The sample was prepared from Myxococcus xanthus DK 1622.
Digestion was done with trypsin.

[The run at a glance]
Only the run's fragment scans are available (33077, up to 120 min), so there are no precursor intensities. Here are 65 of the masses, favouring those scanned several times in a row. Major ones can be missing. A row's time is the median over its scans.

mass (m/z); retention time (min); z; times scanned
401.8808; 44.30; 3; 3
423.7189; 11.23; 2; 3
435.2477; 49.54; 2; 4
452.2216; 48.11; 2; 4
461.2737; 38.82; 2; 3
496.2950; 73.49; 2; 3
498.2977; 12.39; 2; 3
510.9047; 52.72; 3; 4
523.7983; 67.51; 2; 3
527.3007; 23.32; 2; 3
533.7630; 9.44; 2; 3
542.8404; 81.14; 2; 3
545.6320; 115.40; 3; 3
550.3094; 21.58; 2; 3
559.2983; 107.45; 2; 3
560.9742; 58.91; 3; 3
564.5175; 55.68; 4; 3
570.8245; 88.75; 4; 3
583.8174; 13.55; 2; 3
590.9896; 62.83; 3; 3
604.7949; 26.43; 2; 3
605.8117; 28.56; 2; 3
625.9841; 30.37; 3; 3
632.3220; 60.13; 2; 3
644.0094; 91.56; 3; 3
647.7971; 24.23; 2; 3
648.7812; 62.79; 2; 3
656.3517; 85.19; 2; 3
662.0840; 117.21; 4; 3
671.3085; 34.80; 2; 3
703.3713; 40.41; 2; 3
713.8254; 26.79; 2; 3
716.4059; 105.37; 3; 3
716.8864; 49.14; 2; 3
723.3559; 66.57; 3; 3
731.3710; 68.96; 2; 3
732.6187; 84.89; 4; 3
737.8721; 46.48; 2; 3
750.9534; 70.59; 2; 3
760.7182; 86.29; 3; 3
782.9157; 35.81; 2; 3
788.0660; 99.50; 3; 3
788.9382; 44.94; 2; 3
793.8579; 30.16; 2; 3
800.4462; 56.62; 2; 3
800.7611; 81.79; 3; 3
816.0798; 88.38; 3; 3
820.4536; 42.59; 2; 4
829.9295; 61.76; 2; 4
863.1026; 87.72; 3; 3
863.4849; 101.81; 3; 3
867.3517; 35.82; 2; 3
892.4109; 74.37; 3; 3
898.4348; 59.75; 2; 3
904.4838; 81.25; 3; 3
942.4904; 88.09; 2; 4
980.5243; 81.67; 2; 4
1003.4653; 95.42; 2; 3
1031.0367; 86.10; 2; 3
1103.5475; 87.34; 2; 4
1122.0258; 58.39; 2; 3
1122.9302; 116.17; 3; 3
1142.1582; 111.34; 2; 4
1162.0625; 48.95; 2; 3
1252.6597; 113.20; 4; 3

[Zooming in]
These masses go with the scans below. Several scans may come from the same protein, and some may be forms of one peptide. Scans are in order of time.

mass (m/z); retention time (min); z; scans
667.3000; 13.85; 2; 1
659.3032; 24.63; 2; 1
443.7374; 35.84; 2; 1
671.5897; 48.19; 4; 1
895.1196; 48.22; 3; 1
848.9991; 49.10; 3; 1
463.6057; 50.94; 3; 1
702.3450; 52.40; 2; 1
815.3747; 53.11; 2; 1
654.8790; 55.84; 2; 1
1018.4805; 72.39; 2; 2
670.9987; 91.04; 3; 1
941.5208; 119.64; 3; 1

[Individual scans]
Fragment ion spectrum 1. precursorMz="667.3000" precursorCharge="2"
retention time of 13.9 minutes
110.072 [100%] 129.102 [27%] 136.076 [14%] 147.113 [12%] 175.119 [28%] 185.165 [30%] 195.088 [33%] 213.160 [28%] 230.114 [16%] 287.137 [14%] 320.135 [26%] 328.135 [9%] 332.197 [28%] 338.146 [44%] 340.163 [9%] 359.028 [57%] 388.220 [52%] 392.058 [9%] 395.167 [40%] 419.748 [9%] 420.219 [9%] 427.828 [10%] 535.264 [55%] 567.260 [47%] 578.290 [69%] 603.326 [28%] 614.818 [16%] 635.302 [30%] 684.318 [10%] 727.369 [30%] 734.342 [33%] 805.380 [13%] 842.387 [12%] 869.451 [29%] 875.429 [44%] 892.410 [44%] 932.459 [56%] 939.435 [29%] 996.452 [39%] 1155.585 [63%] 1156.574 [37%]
Best candidate: AEHGPSASGM[+15.9949]AFR
How sure: 0.99
Peak assignments: 110.072: immonium H, 175.119: y1, 320.135: b3-18, 338.146: b3, 395.167: b4, 535.264: y11-64^2+, 567.260: y11^2+, 635.302: parent-64^2+, 684.318: y6, 842.387: y8, 932.459: y10-64, 939.435: y9, 996.452: y10

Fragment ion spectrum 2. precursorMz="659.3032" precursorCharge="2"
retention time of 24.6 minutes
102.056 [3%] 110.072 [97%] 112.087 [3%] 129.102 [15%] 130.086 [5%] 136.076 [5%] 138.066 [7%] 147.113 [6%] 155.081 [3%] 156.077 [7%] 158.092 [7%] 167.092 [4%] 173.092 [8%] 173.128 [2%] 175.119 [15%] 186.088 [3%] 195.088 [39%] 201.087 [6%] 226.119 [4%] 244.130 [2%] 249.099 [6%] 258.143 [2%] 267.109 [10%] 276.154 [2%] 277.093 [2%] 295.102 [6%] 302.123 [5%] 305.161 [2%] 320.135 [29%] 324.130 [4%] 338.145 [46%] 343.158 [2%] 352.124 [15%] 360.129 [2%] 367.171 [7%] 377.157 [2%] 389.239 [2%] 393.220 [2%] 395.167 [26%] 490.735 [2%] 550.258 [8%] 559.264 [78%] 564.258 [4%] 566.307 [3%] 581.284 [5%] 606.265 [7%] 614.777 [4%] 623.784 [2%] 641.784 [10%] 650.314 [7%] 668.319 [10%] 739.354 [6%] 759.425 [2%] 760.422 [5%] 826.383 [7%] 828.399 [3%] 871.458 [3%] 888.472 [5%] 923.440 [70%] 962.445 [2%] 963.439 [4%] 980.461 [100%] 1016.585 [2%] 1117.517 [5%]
Against scan 1, this peptide measures about 15.99 Da lighter. Shared peaks include that scan's b3, b4 and y1. Shifted by that mass, divided by the ion's charge: that scan's y6 to 668.319, y8 to 826.383, y9 to 923.440, y10 to 980.461, y11^2+ to 559.264.
Best candidate: AEHGPSASGMAFR
How sure: 0.99
Peak assignments: 102.056: immonium E, 110.072: immonium H, 112.087: immonium R-17, 155.081: internal GP, 158.092: y1-17, 167.092: internal HG-28, 173.092: a2, 175.119: y1, 195.088: internal HG, 201.087: b2, 249.099: internal EH-18, 267.109: internal EH, 305.161: y2-17, 320.135: b3-18, 324.130: internal EHG, 338.145: b3, 343.158: internal PSAS, 367.171: a4, 377.157: b4-18, 393.220: y3, 395.167: b4, 490.735: y10^2+, 550.258: y11-18^2+, 559.264: y11^2+, 564.258: y5-17, 581.284: y5, 614.777: y12-18^2+, 623.784: y12^2+, 668.319: y6, 739.354: y7, 826.383: y8, 923.440: y9, 962.445: y10-18, 963.439: y10-17, 980.461: y10, 1117.517: y11

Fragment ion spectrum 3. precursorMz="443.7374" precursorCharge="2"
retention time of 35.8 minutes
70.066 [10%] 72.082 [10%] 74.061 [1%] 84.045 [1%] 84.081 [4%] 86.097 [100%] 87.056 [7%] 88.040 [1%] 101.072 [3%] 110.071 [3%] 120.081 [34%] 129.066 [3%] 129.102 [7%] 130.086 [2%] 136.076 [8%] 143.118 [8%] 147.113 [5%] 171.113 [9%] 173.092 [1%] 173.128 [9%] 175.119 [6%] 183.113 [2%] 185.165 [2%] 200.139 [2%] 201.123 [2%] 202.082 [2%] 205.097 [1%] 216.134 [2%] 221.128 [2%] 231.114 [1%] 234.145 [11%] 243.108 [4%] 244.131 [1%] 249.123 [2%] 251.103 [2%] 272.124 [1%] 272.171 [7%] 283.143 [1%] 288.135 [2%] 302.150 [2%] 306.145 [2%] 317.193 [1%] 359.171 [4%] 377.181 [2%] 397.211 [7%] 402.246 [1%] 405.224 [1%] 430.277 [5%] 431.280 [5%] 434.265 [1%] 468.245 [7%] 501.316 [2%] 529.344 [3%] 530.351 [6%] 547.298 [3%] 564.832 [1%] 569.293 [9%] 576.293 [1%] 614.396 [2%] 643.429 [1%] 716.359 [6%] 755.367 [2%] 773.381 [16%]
Best candidate: LGFTAYSK
How sure: 0.99
Peak assignments: 74.061: immonium T, 84.081: immonium K-17, 86.097: immonium L/I, 120.081: immonium F, 129.102: y1-18, 130.086: y1-17, 136.076: immonium Y, 143.118: a2, 147.113: y1, 171.113: b2, 173.092: internal TA, 205.097: internal GF, 216.134: y2-18, 221.128: internal FT-28, 231.114: internal FT-18, 234.145: y2, 249.123: internal FT, 251.103: internal YS, 288.135: internal GFT-18, 306.145: internal GFT, 377.181: internal GFTA, 397.211: y3, 468.245: y4, 569.293: y5, 716.359: y6, 755.367: y7-18, 773.381: y7
Likely interfering peptide: GANLVLAAR/2 at m/z 442.77, with 129.066: b2, 175.119: y1, 243.108: b3, 317.193: y3, 430.277: y4, 529.344: y5

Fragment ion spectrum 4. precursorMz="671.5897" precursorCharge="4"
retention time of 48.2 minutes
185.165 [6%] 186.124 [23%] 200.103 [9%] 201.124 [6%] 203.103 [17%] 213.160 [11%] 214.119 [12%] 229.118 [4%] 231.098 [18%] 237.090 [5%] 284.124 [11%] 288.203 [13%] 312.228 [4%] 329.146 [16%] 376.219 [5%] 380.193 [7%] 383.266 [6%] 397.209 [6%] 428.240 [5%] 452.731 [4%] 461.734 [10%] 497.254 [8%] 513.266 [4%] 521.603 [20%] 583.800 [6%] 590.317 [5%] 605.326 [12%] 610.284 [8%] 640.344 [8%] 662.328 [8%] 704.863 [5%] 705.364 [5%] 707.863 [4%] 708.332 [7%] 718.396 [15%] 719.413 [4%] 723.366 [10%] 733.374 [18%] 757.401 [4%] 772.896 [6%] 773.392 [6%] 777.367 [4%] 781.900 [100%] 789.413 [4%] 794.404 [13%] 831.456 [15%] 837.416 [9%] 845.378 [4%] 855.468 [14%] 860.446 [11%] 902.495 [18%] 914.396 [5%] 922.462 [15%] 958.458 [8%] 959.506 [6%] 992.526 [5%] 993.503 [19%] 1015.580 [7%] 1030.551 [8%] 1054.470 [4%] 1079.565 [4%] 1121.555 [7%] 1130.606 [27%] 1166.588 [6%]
Best candidate: TELEHIAQAQPGELSSHHLSETLR
How sure: 0.99
Peak assignments: 186.124: y3-18^2+, 200.103: internal AQ, 201.124: internal LS, 203.103: a2, 231.098: b2, 284.124: internal PGE, 288.203: y2, 380.193: internal LEH, 397.209: internal PGEL, 428.240: y7^2+, 452.731: b8-18^2+, 461.734: b8^2+, 497.254: b9^2+, 521.603: y14^3+, 583.800: y10^2+, 605.326: y5, 610.284: b5, 640.344: y11^2+, 704.863: y12^2+, 705.364: b6-18, 723.366: b6, 733.374: y13^2+, 772.896: y14-18^2+, 773.392: y14-17^2+, 781.900: y14^2+, 794.404: b7, 837.416: b16-18^2+, 855.468: y7, 922.462: b8, 992.526: y8, 993.503: b9, 1079.565: y9, 1121.555: b10, 1166.588: y10

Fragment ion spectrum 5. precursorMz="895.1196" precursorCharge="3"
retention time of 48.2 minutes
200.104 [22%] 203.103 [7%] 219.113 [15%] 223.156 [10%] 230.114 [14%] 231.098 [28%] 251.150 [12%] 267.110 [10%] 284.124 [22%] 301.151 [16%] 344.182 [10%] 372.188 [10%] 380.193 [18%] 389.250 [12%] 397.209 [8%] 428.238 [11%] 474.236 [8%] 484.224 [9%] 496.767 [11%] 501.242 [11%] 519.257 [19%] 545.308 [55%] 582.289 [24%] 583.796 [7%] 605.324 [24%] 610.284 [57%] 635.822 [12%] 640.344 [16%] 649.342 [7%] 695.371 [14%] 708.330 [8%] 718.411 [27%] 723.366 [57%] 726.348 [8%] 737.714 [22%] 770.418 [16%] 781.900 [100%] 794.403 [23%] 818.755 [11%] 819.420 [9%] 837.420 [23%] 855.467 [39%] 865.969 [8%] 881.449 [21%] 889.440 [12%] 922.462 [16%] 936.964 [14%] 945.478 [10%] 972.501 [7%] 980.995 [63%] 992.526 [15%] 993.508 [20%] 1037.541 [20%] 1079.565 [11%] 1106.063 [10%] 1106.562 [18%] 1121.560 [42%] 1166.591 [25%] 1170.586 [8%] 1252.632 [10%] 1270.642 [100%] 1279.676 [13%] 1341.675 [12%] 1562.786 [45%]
The same neutral mass as scan 4, in a different charge state and at about the same time. Recurring here: scan 4's y7, y7^2+, y8, y9, y10, y10^2+, y11^2+ and y14^2+.
Best candidate: TELEHIAQAQPGELSSHHLSETLR
How sure: 0.99
Peak assignments: 200.104: internal AQ, 203.103: a2, 223.156: internal HI-28, 231.098: b2, 251.150: internal HI, 267.110: internal EH, 284.124: internal PGE, 344.182: b3, 380.193: internal LEH, 389.250: y3, 397.209: internal PGEL, 428.238: y7^2+, 496.767: y8^2+, 582.289: a5, 583.796: y10^2+, 605.324: y5, 610.284: b5, 640.344: y11^2+, 695.371: a6, 718.411: y6, 723.366: b6, 781.900: y14^2+, 794.403: b7, 855.467: y7, 881.449: y16^2+, 889.440: parent-17^3+, 922.462: b8, 936.964: y17-17^2+, 945.478: y17^2+, 980.995: y18^2+, 992.526: y8, 993.508: b9, 1037.541: y19^2+, 1079.565: y9, 1106.063: y20^2+, 1106.562: y20^2+ isotope, 1121.560: b10, 1166.591: y10, 1170.586: y21^2+, 1279.676: y11, 1562.786: y14

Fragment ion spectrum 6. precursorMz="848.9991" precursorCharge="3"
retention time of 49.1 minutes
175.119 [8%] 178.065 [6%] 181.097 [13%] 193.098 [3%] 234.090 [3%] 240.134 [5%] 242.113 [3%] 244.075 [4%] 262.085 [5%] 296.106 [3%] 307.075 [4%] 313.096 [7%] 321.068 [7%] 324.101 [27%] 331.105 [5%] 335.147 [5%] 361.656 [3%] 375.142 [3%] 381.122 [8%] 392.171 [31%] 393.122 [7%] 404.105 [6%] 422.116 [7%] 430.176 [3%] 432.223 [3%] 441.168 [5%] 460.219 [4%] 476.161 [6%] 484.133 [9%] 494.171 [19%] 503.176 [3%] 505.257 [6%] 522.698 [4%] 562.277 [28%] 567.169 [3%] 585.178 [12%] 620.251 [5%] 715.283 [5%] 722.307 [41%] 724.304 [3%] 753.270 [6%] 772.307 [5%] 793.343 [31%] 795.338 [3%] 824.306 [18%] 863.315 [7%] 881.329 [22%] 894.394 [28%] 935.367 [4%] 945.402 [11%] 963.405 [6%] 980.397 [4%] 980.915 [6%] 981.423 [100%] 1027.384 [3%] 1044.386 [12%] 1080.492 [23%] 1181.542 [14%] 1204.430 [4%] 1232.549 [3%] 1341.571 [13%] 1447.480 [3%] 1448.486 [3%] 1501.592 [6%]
Best candidate: YC[+57.0215]C[+57.0215]TPAAGYC[+57.0215]C[+57.0215]TVSTAC[+57.0215]GLGC[+57.0215]R
How sure: 0.99
Peak assignments: 175.119: y1, 234.090: internal C[+57.0215]T-28, 240.134: internal PAA, 244.075: internal C[+57.0215]T-18, 262.085: internal C[+57.0215]T, 296.106: a2, 321.068: internal C[+57.0215]C[+57.0215], 324.101: b2, 335.147: y2, 361.656: y6^2+, 375.142: y3-17, 381.122: internal GYC[+57.0215], 392.171: y3, 404.105: internal C[+57.0215]C[+57.0215]T-18, 422.116: internal C[+57.0215]C[+57.0215]T, 430.176: internal C[+57.0215]TPA, 460.219: internal PAAGY, 484.133: b3, 505.257: y4, 562.277: y5, 567.169: b4-18, 585.178: b4, 620.251: internal PAAGYC[+57.0215], 722.307: y6, 753.270: b6, 793.343: y7, 824.306: b7, 863.315: b8-18, 881.329: b8, 894.394: y8, 963.405: y9-18, 980.915: y18^2+, 981.423: y9, 1044.386: b9, 1080.492: y10, 1181.542: y11, 1204.430: b10, 1341.571: y12, 1447.480: b12-18, 1448.486: b12-18 isotope, 1501.592: y13

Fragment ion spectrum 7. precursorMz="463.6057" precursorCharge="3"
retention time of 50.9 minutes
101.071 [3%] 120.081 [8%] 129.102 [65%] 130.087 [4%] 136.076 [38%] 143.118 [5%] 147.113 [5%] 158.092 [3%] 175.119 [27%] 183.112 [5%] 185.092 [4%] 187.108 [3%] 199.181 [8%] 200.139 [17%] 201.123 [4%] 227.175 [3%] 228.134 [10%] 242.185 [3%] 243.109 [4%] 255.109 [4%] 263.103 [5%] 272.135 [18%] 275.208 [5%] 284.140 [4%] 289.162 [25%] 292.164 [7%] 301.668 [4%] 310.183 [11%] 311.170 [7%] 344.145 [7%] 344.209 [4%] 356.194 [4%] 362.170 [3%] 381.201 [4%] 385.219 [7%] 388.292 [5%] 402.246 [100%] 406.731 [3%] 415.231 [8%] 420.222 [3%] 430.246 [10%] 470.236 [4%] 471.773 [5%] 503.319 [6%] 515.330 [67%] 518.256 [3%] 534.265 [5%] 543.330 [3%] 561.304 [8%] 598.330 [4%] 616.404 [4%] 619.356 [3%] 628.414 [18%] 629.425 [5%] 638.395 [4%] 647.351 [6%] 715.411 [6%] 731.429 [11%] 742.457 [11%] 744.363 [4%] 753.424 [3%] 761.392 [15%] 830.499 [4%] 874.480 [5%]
Best candidate: YKQGGINLLINR
How sure: 0.98
Peak assignments: 101.071: immonium Q, 136.076: immonium Y, 158.092: y1-17, 175.119: y1, 199.181: internal LL-28, 227.175: internal LL, 228.134: internal IN, 243.109: internal QGG, 272.135: y2-17, 289.162: y2, 292.164: b2, 356.194: internal QGGI, 381.201: b7^2+, 385.219: y3-17, 402.246: y3, 420.222: b3, 515.330: y4, 534.265: b5, 619.356: a6, 628.414: y5, 647.351: b6, 742.457: y6, 744.363: b7-17, 761.392: b7, 874.480: b8
Likely interfering peptide: AKFDVVDLDLKK/3 at m/z 464.27, with 147.113: y1, 200.139: b2, 275.208: y2, 388.292: y3, 503.319: y4, 561.304: b5, 616.404: y5, 731.429: y6, 830.499: y7

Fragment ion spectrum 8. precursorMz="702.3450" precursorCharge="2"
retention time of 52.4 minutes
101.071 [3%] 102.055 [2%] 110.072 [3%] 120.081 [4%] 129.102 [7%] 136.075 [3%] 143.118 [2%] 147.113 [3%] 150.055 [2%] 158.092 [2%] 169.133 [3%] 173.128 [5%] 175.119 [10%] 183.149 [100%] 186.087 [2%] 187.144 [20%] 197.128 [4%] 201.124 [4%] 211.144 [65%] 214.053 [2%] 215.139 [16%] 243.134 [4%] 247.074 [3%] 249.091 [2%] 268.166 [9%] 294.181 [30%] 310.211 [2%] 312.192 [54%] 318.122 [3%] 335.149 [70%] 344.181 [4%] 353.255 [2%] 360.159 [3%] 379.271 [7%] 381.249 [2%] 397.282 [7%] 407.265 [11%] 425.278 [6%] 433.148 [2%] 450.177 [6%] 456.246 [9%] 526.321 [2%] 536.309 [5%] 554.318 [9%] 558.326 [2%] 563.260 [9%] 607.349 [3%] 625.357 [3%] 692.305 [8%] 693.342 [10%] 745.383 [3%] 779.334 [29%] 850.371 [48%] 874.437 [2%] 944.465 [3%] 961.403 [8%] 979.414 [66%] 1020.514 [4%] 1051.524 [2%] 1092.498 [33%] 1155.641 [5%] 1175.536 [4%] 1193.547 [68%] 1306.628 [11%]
Best candidate: PLTIEASELDC[+57.0215]R
How sure: 0.90
Peak assignments: 102.055: immonium E, 158.092: y1-17, 175.119: y1, 183.149: a2, 187.144: internal LT-28, 197.128: internal LT-18, 211.144: b2, 215.139: internal LT, 243.134: internal IE, 294.181: b3-18, 312.192: b3, 318.122: y2-17, 335.149: y2, 344.181: internal TIE, 397.282: a4, 407.265: b4-18, 425.278: b4, 433.148: y3-17, 450.177: y3, 526.321: a5, 536.309: b5-18, 554.318: b5, 563.260: y4, 607.349: b6-18, 625.357: b6, 692.305: y5, 693.342: parent-18^2+, 779.334: y6, 850.371: y7, 961.403: y8-18, 979.414: y8, 1051.524: b10-18, 1092.498: y9, 1175.536: y10-18, 1193.547: y10, 1306.628: y11

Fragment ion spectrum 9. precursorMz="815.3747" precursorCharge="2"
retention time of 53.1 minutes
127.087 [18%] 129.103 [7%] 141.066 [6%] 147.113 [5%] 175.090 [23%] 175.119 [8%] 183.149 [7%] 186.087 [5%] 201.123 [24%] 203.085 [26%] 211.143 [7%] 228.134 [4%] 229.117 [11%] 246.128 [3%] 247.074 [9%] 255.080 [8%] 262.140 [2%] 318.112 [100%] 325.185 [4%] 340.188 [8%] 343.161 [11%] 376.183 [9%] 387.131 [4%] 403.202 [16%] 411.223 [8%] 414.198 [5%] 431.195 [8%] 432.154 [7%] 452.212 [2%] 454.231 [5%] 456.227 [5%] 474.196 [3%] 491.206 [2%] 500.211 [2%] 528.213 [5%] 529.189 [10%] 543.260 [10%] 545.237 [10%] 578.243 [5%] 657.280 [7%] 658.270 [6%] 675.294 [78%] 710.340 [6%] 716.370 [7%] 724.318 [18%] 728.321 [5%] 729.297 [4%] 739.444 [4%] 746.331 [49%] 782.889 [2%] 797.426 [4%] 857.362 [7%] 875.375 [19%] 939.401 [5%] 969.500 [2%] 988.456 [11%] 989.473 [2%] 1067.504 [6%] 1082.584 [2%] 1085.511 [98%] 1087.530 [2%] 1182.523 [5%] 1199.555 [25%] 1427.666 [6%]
Best candidate: AMDINPLEAPSDNDK
How sure: 0.99
Peak assignments: 129.103: y1-18, 147.113: y1, 175.090: a2, 183.149: internal PL-28, 201.123: internal DI-28, 203.085: b2, 211.143: internal PL, 228.134: internal IN, 229.117: internal DI, 247.074: internal MD, 262.140: y2, 318.112: b3, 325.185: internal INP, 340.188: internal PLE, 343.161: internal DIN, 376.183: y3, 403.202: a4, 411.223: internal PLEA, 431.195: b4, 454.231: internal NPLE, 491.206: y4, 528.213: b5-17, 529.189: internal PSDND, 543.260: y10^2+, 545.237: b5, 578.243: y5, 657.280: y6-18, 658.270: y6-17, 675.294: y6, 728.321: y7-18, 746.331: y7, 857.362: y8-18, 875.375: y8, 988.456: y9, 1067.504: y10-18, 1085.511: y10, 1182.523: y11-17, 1199.555: y11, 1427.666: y13

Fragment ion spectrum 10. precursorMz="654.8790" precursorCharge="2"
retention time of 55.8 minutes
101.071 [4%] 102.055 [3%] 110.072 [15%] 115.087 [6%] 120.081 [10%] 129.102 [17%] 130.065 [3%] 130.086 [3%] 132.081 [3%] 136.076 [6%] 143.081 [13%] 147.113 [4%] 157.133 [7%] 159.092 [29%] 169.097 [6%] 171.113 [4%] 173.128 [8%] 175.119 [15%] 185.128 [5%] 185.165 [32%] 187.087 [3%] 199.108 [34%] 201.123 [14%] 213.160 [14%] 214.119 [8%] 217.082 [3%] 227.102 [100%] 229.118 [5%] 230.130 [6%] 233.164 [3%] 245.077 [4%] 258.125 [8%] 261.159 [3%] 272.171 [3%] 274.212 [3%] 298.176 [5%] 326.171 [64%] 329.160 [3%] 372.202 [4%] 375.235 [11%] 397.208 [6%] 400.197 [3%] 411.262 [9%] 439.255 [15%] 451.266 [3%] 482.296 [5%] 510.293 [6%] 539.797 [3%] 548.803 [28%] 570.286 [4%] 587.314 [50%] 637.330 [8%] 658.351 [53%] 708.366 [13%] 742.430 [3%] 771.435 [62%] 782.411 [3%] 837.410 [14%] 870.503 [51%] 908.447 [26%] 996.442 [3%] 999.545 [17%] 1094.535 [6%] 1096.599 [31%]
Best candidate: IVPEVIAPDTVR
How sure: 0.99
Peak assignments: 102.055: immonium E, 157.133: internal IA-28, 169.097: internal AP, 173.128: internal TV-28, 175.119: y1, 185.128: internal IA, 185.165: a2, 199.108: internal PE-28, 201.123: internal TV, 213.160: b2, 217.082: internal DT, 227.102: internal PE, 229.118: internal EV, 326.171: internal VPE, 375.235: y3, 397.208: internal IAPD, 411.262: a4, 439.255: b4, 510.293: internal PEVIA, 539.797: y10-18^2+, 548.803: y10^2+, 570.286: y5-17, 587.314: y5, 658.351: y6, 771.435: y7, 870.503: y8, 999.545: y9, 1096.599: y10

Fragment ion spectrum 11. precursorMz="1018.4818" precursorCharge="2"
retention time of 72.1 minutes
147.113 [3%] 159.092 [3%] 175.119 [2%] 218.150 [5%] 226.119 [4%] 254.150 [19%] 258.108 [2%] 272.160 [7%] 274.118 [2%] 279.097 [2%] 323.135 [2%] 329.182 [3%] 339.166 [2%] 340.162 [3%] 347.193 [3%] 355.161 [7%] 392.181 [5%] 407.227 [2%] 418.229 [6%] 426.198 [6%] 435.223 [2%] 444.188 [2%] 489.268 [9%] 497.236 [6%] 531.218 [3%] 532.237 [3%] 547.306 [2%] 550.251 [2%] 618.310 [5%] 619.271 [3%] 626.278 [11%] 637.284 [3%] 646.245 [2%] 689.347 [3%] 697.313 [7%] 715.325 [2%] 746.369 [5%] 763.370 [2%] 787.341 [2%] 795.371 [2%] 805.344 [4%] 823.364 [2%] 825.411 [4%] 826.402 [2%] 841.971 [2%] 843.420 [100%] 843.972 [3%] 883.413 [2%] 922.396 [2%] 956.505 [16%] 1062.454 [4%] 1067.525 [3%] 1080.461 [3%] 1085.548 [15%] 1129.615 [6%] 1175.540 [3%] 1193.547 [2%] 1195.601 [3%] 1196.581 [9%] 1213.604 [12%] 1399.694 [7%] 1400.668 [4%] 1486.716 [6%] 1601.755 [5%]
Best candidate: GTLYDSWQEIPGAEAAEAK
How sure: 0.99
Peak assignments: 147.113: y1, 159.092: immonium W, 218.150: y2, 226.119: internal PGA, 254.150: b3-18, 258.108: internal QE, 272.160: b3, 274.118: internal SW, 279.097: internal YD, 329.182: y3-18, 347.193: y3, 355.161: internal PGAE, 392.181: internal LYD, 407.227: a4, 418.229: y4, 426.198: internal PGAEA, 435.223: b4, 444.188: internal WQE, 489.268: y5, 497.236: internal PGAEAA, 531.218: internal SWQE, 532.237: b5-18, 550.251: b5, 618.310: y6, 619.271: b6-18, 637.284: b6, 689.347: y7, 746.369: y8, 795.371: a7, 805.344: b7-18, 823.364: b7, 825.411: y9-18, 826.402: y9-17, 843.420: y9, 956.505: y10, 1062.454: b9-18, 1080.461: b9, 1085.548: y11, 1175.540: b10-18, 1193.547: b10, 1195.601: y12-18, 1196.581: y12-17, 1213.604: y12, 1399.694: y13, 1486.716: y14, 1601.755: y15

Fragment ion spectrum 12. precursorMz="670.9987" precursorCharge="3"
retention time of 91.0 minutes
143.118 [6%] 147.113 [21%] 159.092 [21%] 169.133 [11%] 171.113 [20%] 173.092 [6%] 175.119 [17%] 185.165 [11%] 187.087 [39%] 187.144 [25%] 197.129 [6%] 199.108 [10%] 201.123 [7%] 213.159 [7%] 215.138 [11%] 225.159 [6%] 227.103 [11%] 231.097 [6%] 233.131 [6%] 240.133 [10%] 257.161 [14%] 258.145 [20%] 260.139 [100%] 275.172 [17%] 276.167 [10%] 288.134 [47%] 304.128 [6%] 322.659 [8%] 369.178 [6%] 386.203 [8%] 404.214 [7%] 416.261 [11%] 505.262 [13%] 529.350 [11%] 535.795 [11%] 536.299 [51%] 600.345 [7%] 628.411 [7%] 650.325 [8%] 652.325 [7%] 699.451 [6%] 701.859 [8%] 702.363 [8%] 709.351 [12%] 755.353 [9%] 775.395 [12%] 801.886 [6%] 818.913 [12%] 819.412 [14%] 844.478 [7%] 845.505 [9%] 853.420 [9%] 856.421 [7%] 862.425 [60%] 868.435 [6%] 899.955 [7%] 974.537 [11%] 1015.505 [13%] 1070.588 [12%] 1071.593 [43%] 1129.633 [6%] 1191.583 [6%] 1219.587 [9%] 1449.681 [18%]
Best candidate: TWSSFYNRIFGFTEQK
How sure: 0.99
Peak assignments: 147.113: y1, 159.092: immonium W, 231.097: internal TE, 257.161: y2-18, 258.145: y2-17, 260.139: a2, 275.172: y2, 288.134: b2, 386.203: y3-18, 404.214: y3, 505.262: y4, 652.325: y5, 701.859: y11^2+, 702.363: y11^2+ isotope, 709.351: y6, 775.395: y12^2+, 818.913: y13^2+, 819.412: y13^2+ isotope, 853.420: y14-18^2+, 856.421: y7, 862.425: y14^2+
Likely interfering peptide: LKAEIFLGEPTDAVLGLAR/3 at m/z 671.72, with 175.119: y1, 416.261: y4, 529.350: y5, 628.411: y6, 699.451: y7

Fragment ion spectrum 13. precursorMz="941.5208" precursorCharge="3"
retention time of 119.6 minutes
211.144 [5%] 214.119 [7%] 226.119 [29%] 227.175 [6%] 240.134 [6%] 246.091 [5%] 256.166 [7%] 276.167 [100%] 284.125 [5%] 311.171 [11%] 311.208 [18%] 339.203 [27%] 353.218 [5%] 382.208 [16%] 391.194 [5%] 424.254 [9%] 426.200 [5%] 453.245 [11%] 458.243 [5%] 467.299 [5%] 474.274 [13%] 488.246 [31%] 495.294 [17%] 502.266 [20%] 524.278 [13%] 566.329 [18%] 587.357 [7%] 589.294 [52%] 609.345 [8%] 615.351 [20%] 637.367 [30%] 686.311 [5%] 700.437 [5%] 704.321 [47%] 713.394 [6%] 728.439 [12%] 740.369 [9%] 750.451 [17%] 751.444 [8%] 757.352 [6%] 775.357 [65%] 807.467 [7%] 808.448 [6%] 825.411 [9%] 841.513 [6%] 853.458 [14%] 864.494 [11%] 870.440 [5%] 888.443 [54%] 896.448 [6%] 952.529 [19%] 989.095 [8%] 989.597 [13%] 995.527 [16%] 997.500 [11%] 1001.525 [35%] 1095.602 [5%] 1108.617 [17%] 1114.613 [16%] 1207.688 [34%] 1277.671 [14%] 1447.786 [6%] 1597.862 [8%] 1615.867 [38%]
Best candidate: AALPAAAALGGMLVPAGLYLLLADTPDTR
How sure: 0.99
Peak assignments: 211.144: internal LP, 214.119: internal AAA, 226.119: internal PAG, 227.175: internal LL, 240.134: internal PAA, 246.091: internal GGM, 256.166: b3, 276.167: y2, 311.171: internal PAAA, 339.203: internal PAGL, 353.218: b4, 382.208: internal PAAAA, 391.194: y3, 424.254: b5, 467.299: a6, 488.246: y4, 495.294: b6, 502.266: internal PAGLY, 566.329: b7, 589.294: y5, 615.351: internal PAGLYL, 637.367: b8, 686.311: y6-18, 704.321: y6, 750.451: b9, 757.352: y7-18, 775.357: y7, 807.467: b10, 864.494: b11, 888.443: y8, 995.527: b12, 1001.525: y9, 1108.617: b13, 1114.613: y10, 1207.688: b14, 1277.671: y11, 1447.786: y13, 1597.862: y15-18, 1615.867: y15

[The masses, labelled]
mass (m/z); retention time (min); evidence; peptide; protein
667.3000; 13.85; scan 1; AEHGPSASGM[+15.9949]AFR; hppD
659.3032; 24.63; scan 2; AEHGPSASGMAFR; hppD
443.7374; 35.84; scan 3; LGFTAYSK; hppD
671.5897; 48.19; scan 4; TELEHIAQAQPGELSSHHLSETLR; nhaA2
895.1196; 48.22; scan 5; TELEHIAQAQPGELSSHHLSETLR; nhaA2
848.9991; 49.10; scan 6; YC[+57.0215]C[+57.0215]TPAAGYC[+57.0215]C[+57.0215]TVSTAC[+57.0215]GLGC[+57.0215]R; Uncharacterized protein (Q1D3T1)
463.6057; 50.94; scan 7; YKQGGINLLINR; hppD
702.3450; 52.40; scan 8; PLTIEASELDC[+57.0215]R; -
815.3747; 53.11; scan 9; AMDINPLEAPSDNDK; Uncharacterized protein (Q1D3T1)
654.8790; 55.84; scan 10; IVPEVIAPDTVR; Uncharacterized protein (Q1D3T1)
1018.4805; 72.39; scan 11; GTLYDSWQEIPGAEAAEAK; hppD
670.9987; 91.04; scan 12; TWSSFYNRIFGFTEQK; hppD
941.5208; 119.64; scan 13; AALPAAAALGGMLVPAGLYLLLADTPDTR; nhaA2

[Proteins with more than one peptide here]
- Scans 1, 2, 3, 7, 11 and 12: 5 peptides of 4-hydroxyphenylpyruvate dioxygenase (hppD, Q1D8M0). These scans cover residues 34-41, 50-61, 72-84, 135-153 and 175-190 of its 354 residues.
- Scans 4, 5 and 13: 2 peptides of Na(+)/H(+) antiporter NhaA 2 (nhaA2, Q1CZI3). These scans cover residues 120-148 and 279-302 of its 470 residues.
- Scans 6, 9 and 10: 3 peptides of Uncharacterized protein (MXAN_4524, Q1D3T1). These scans cover residues 65-76, 121-135 and 148-169 of its 172 residues.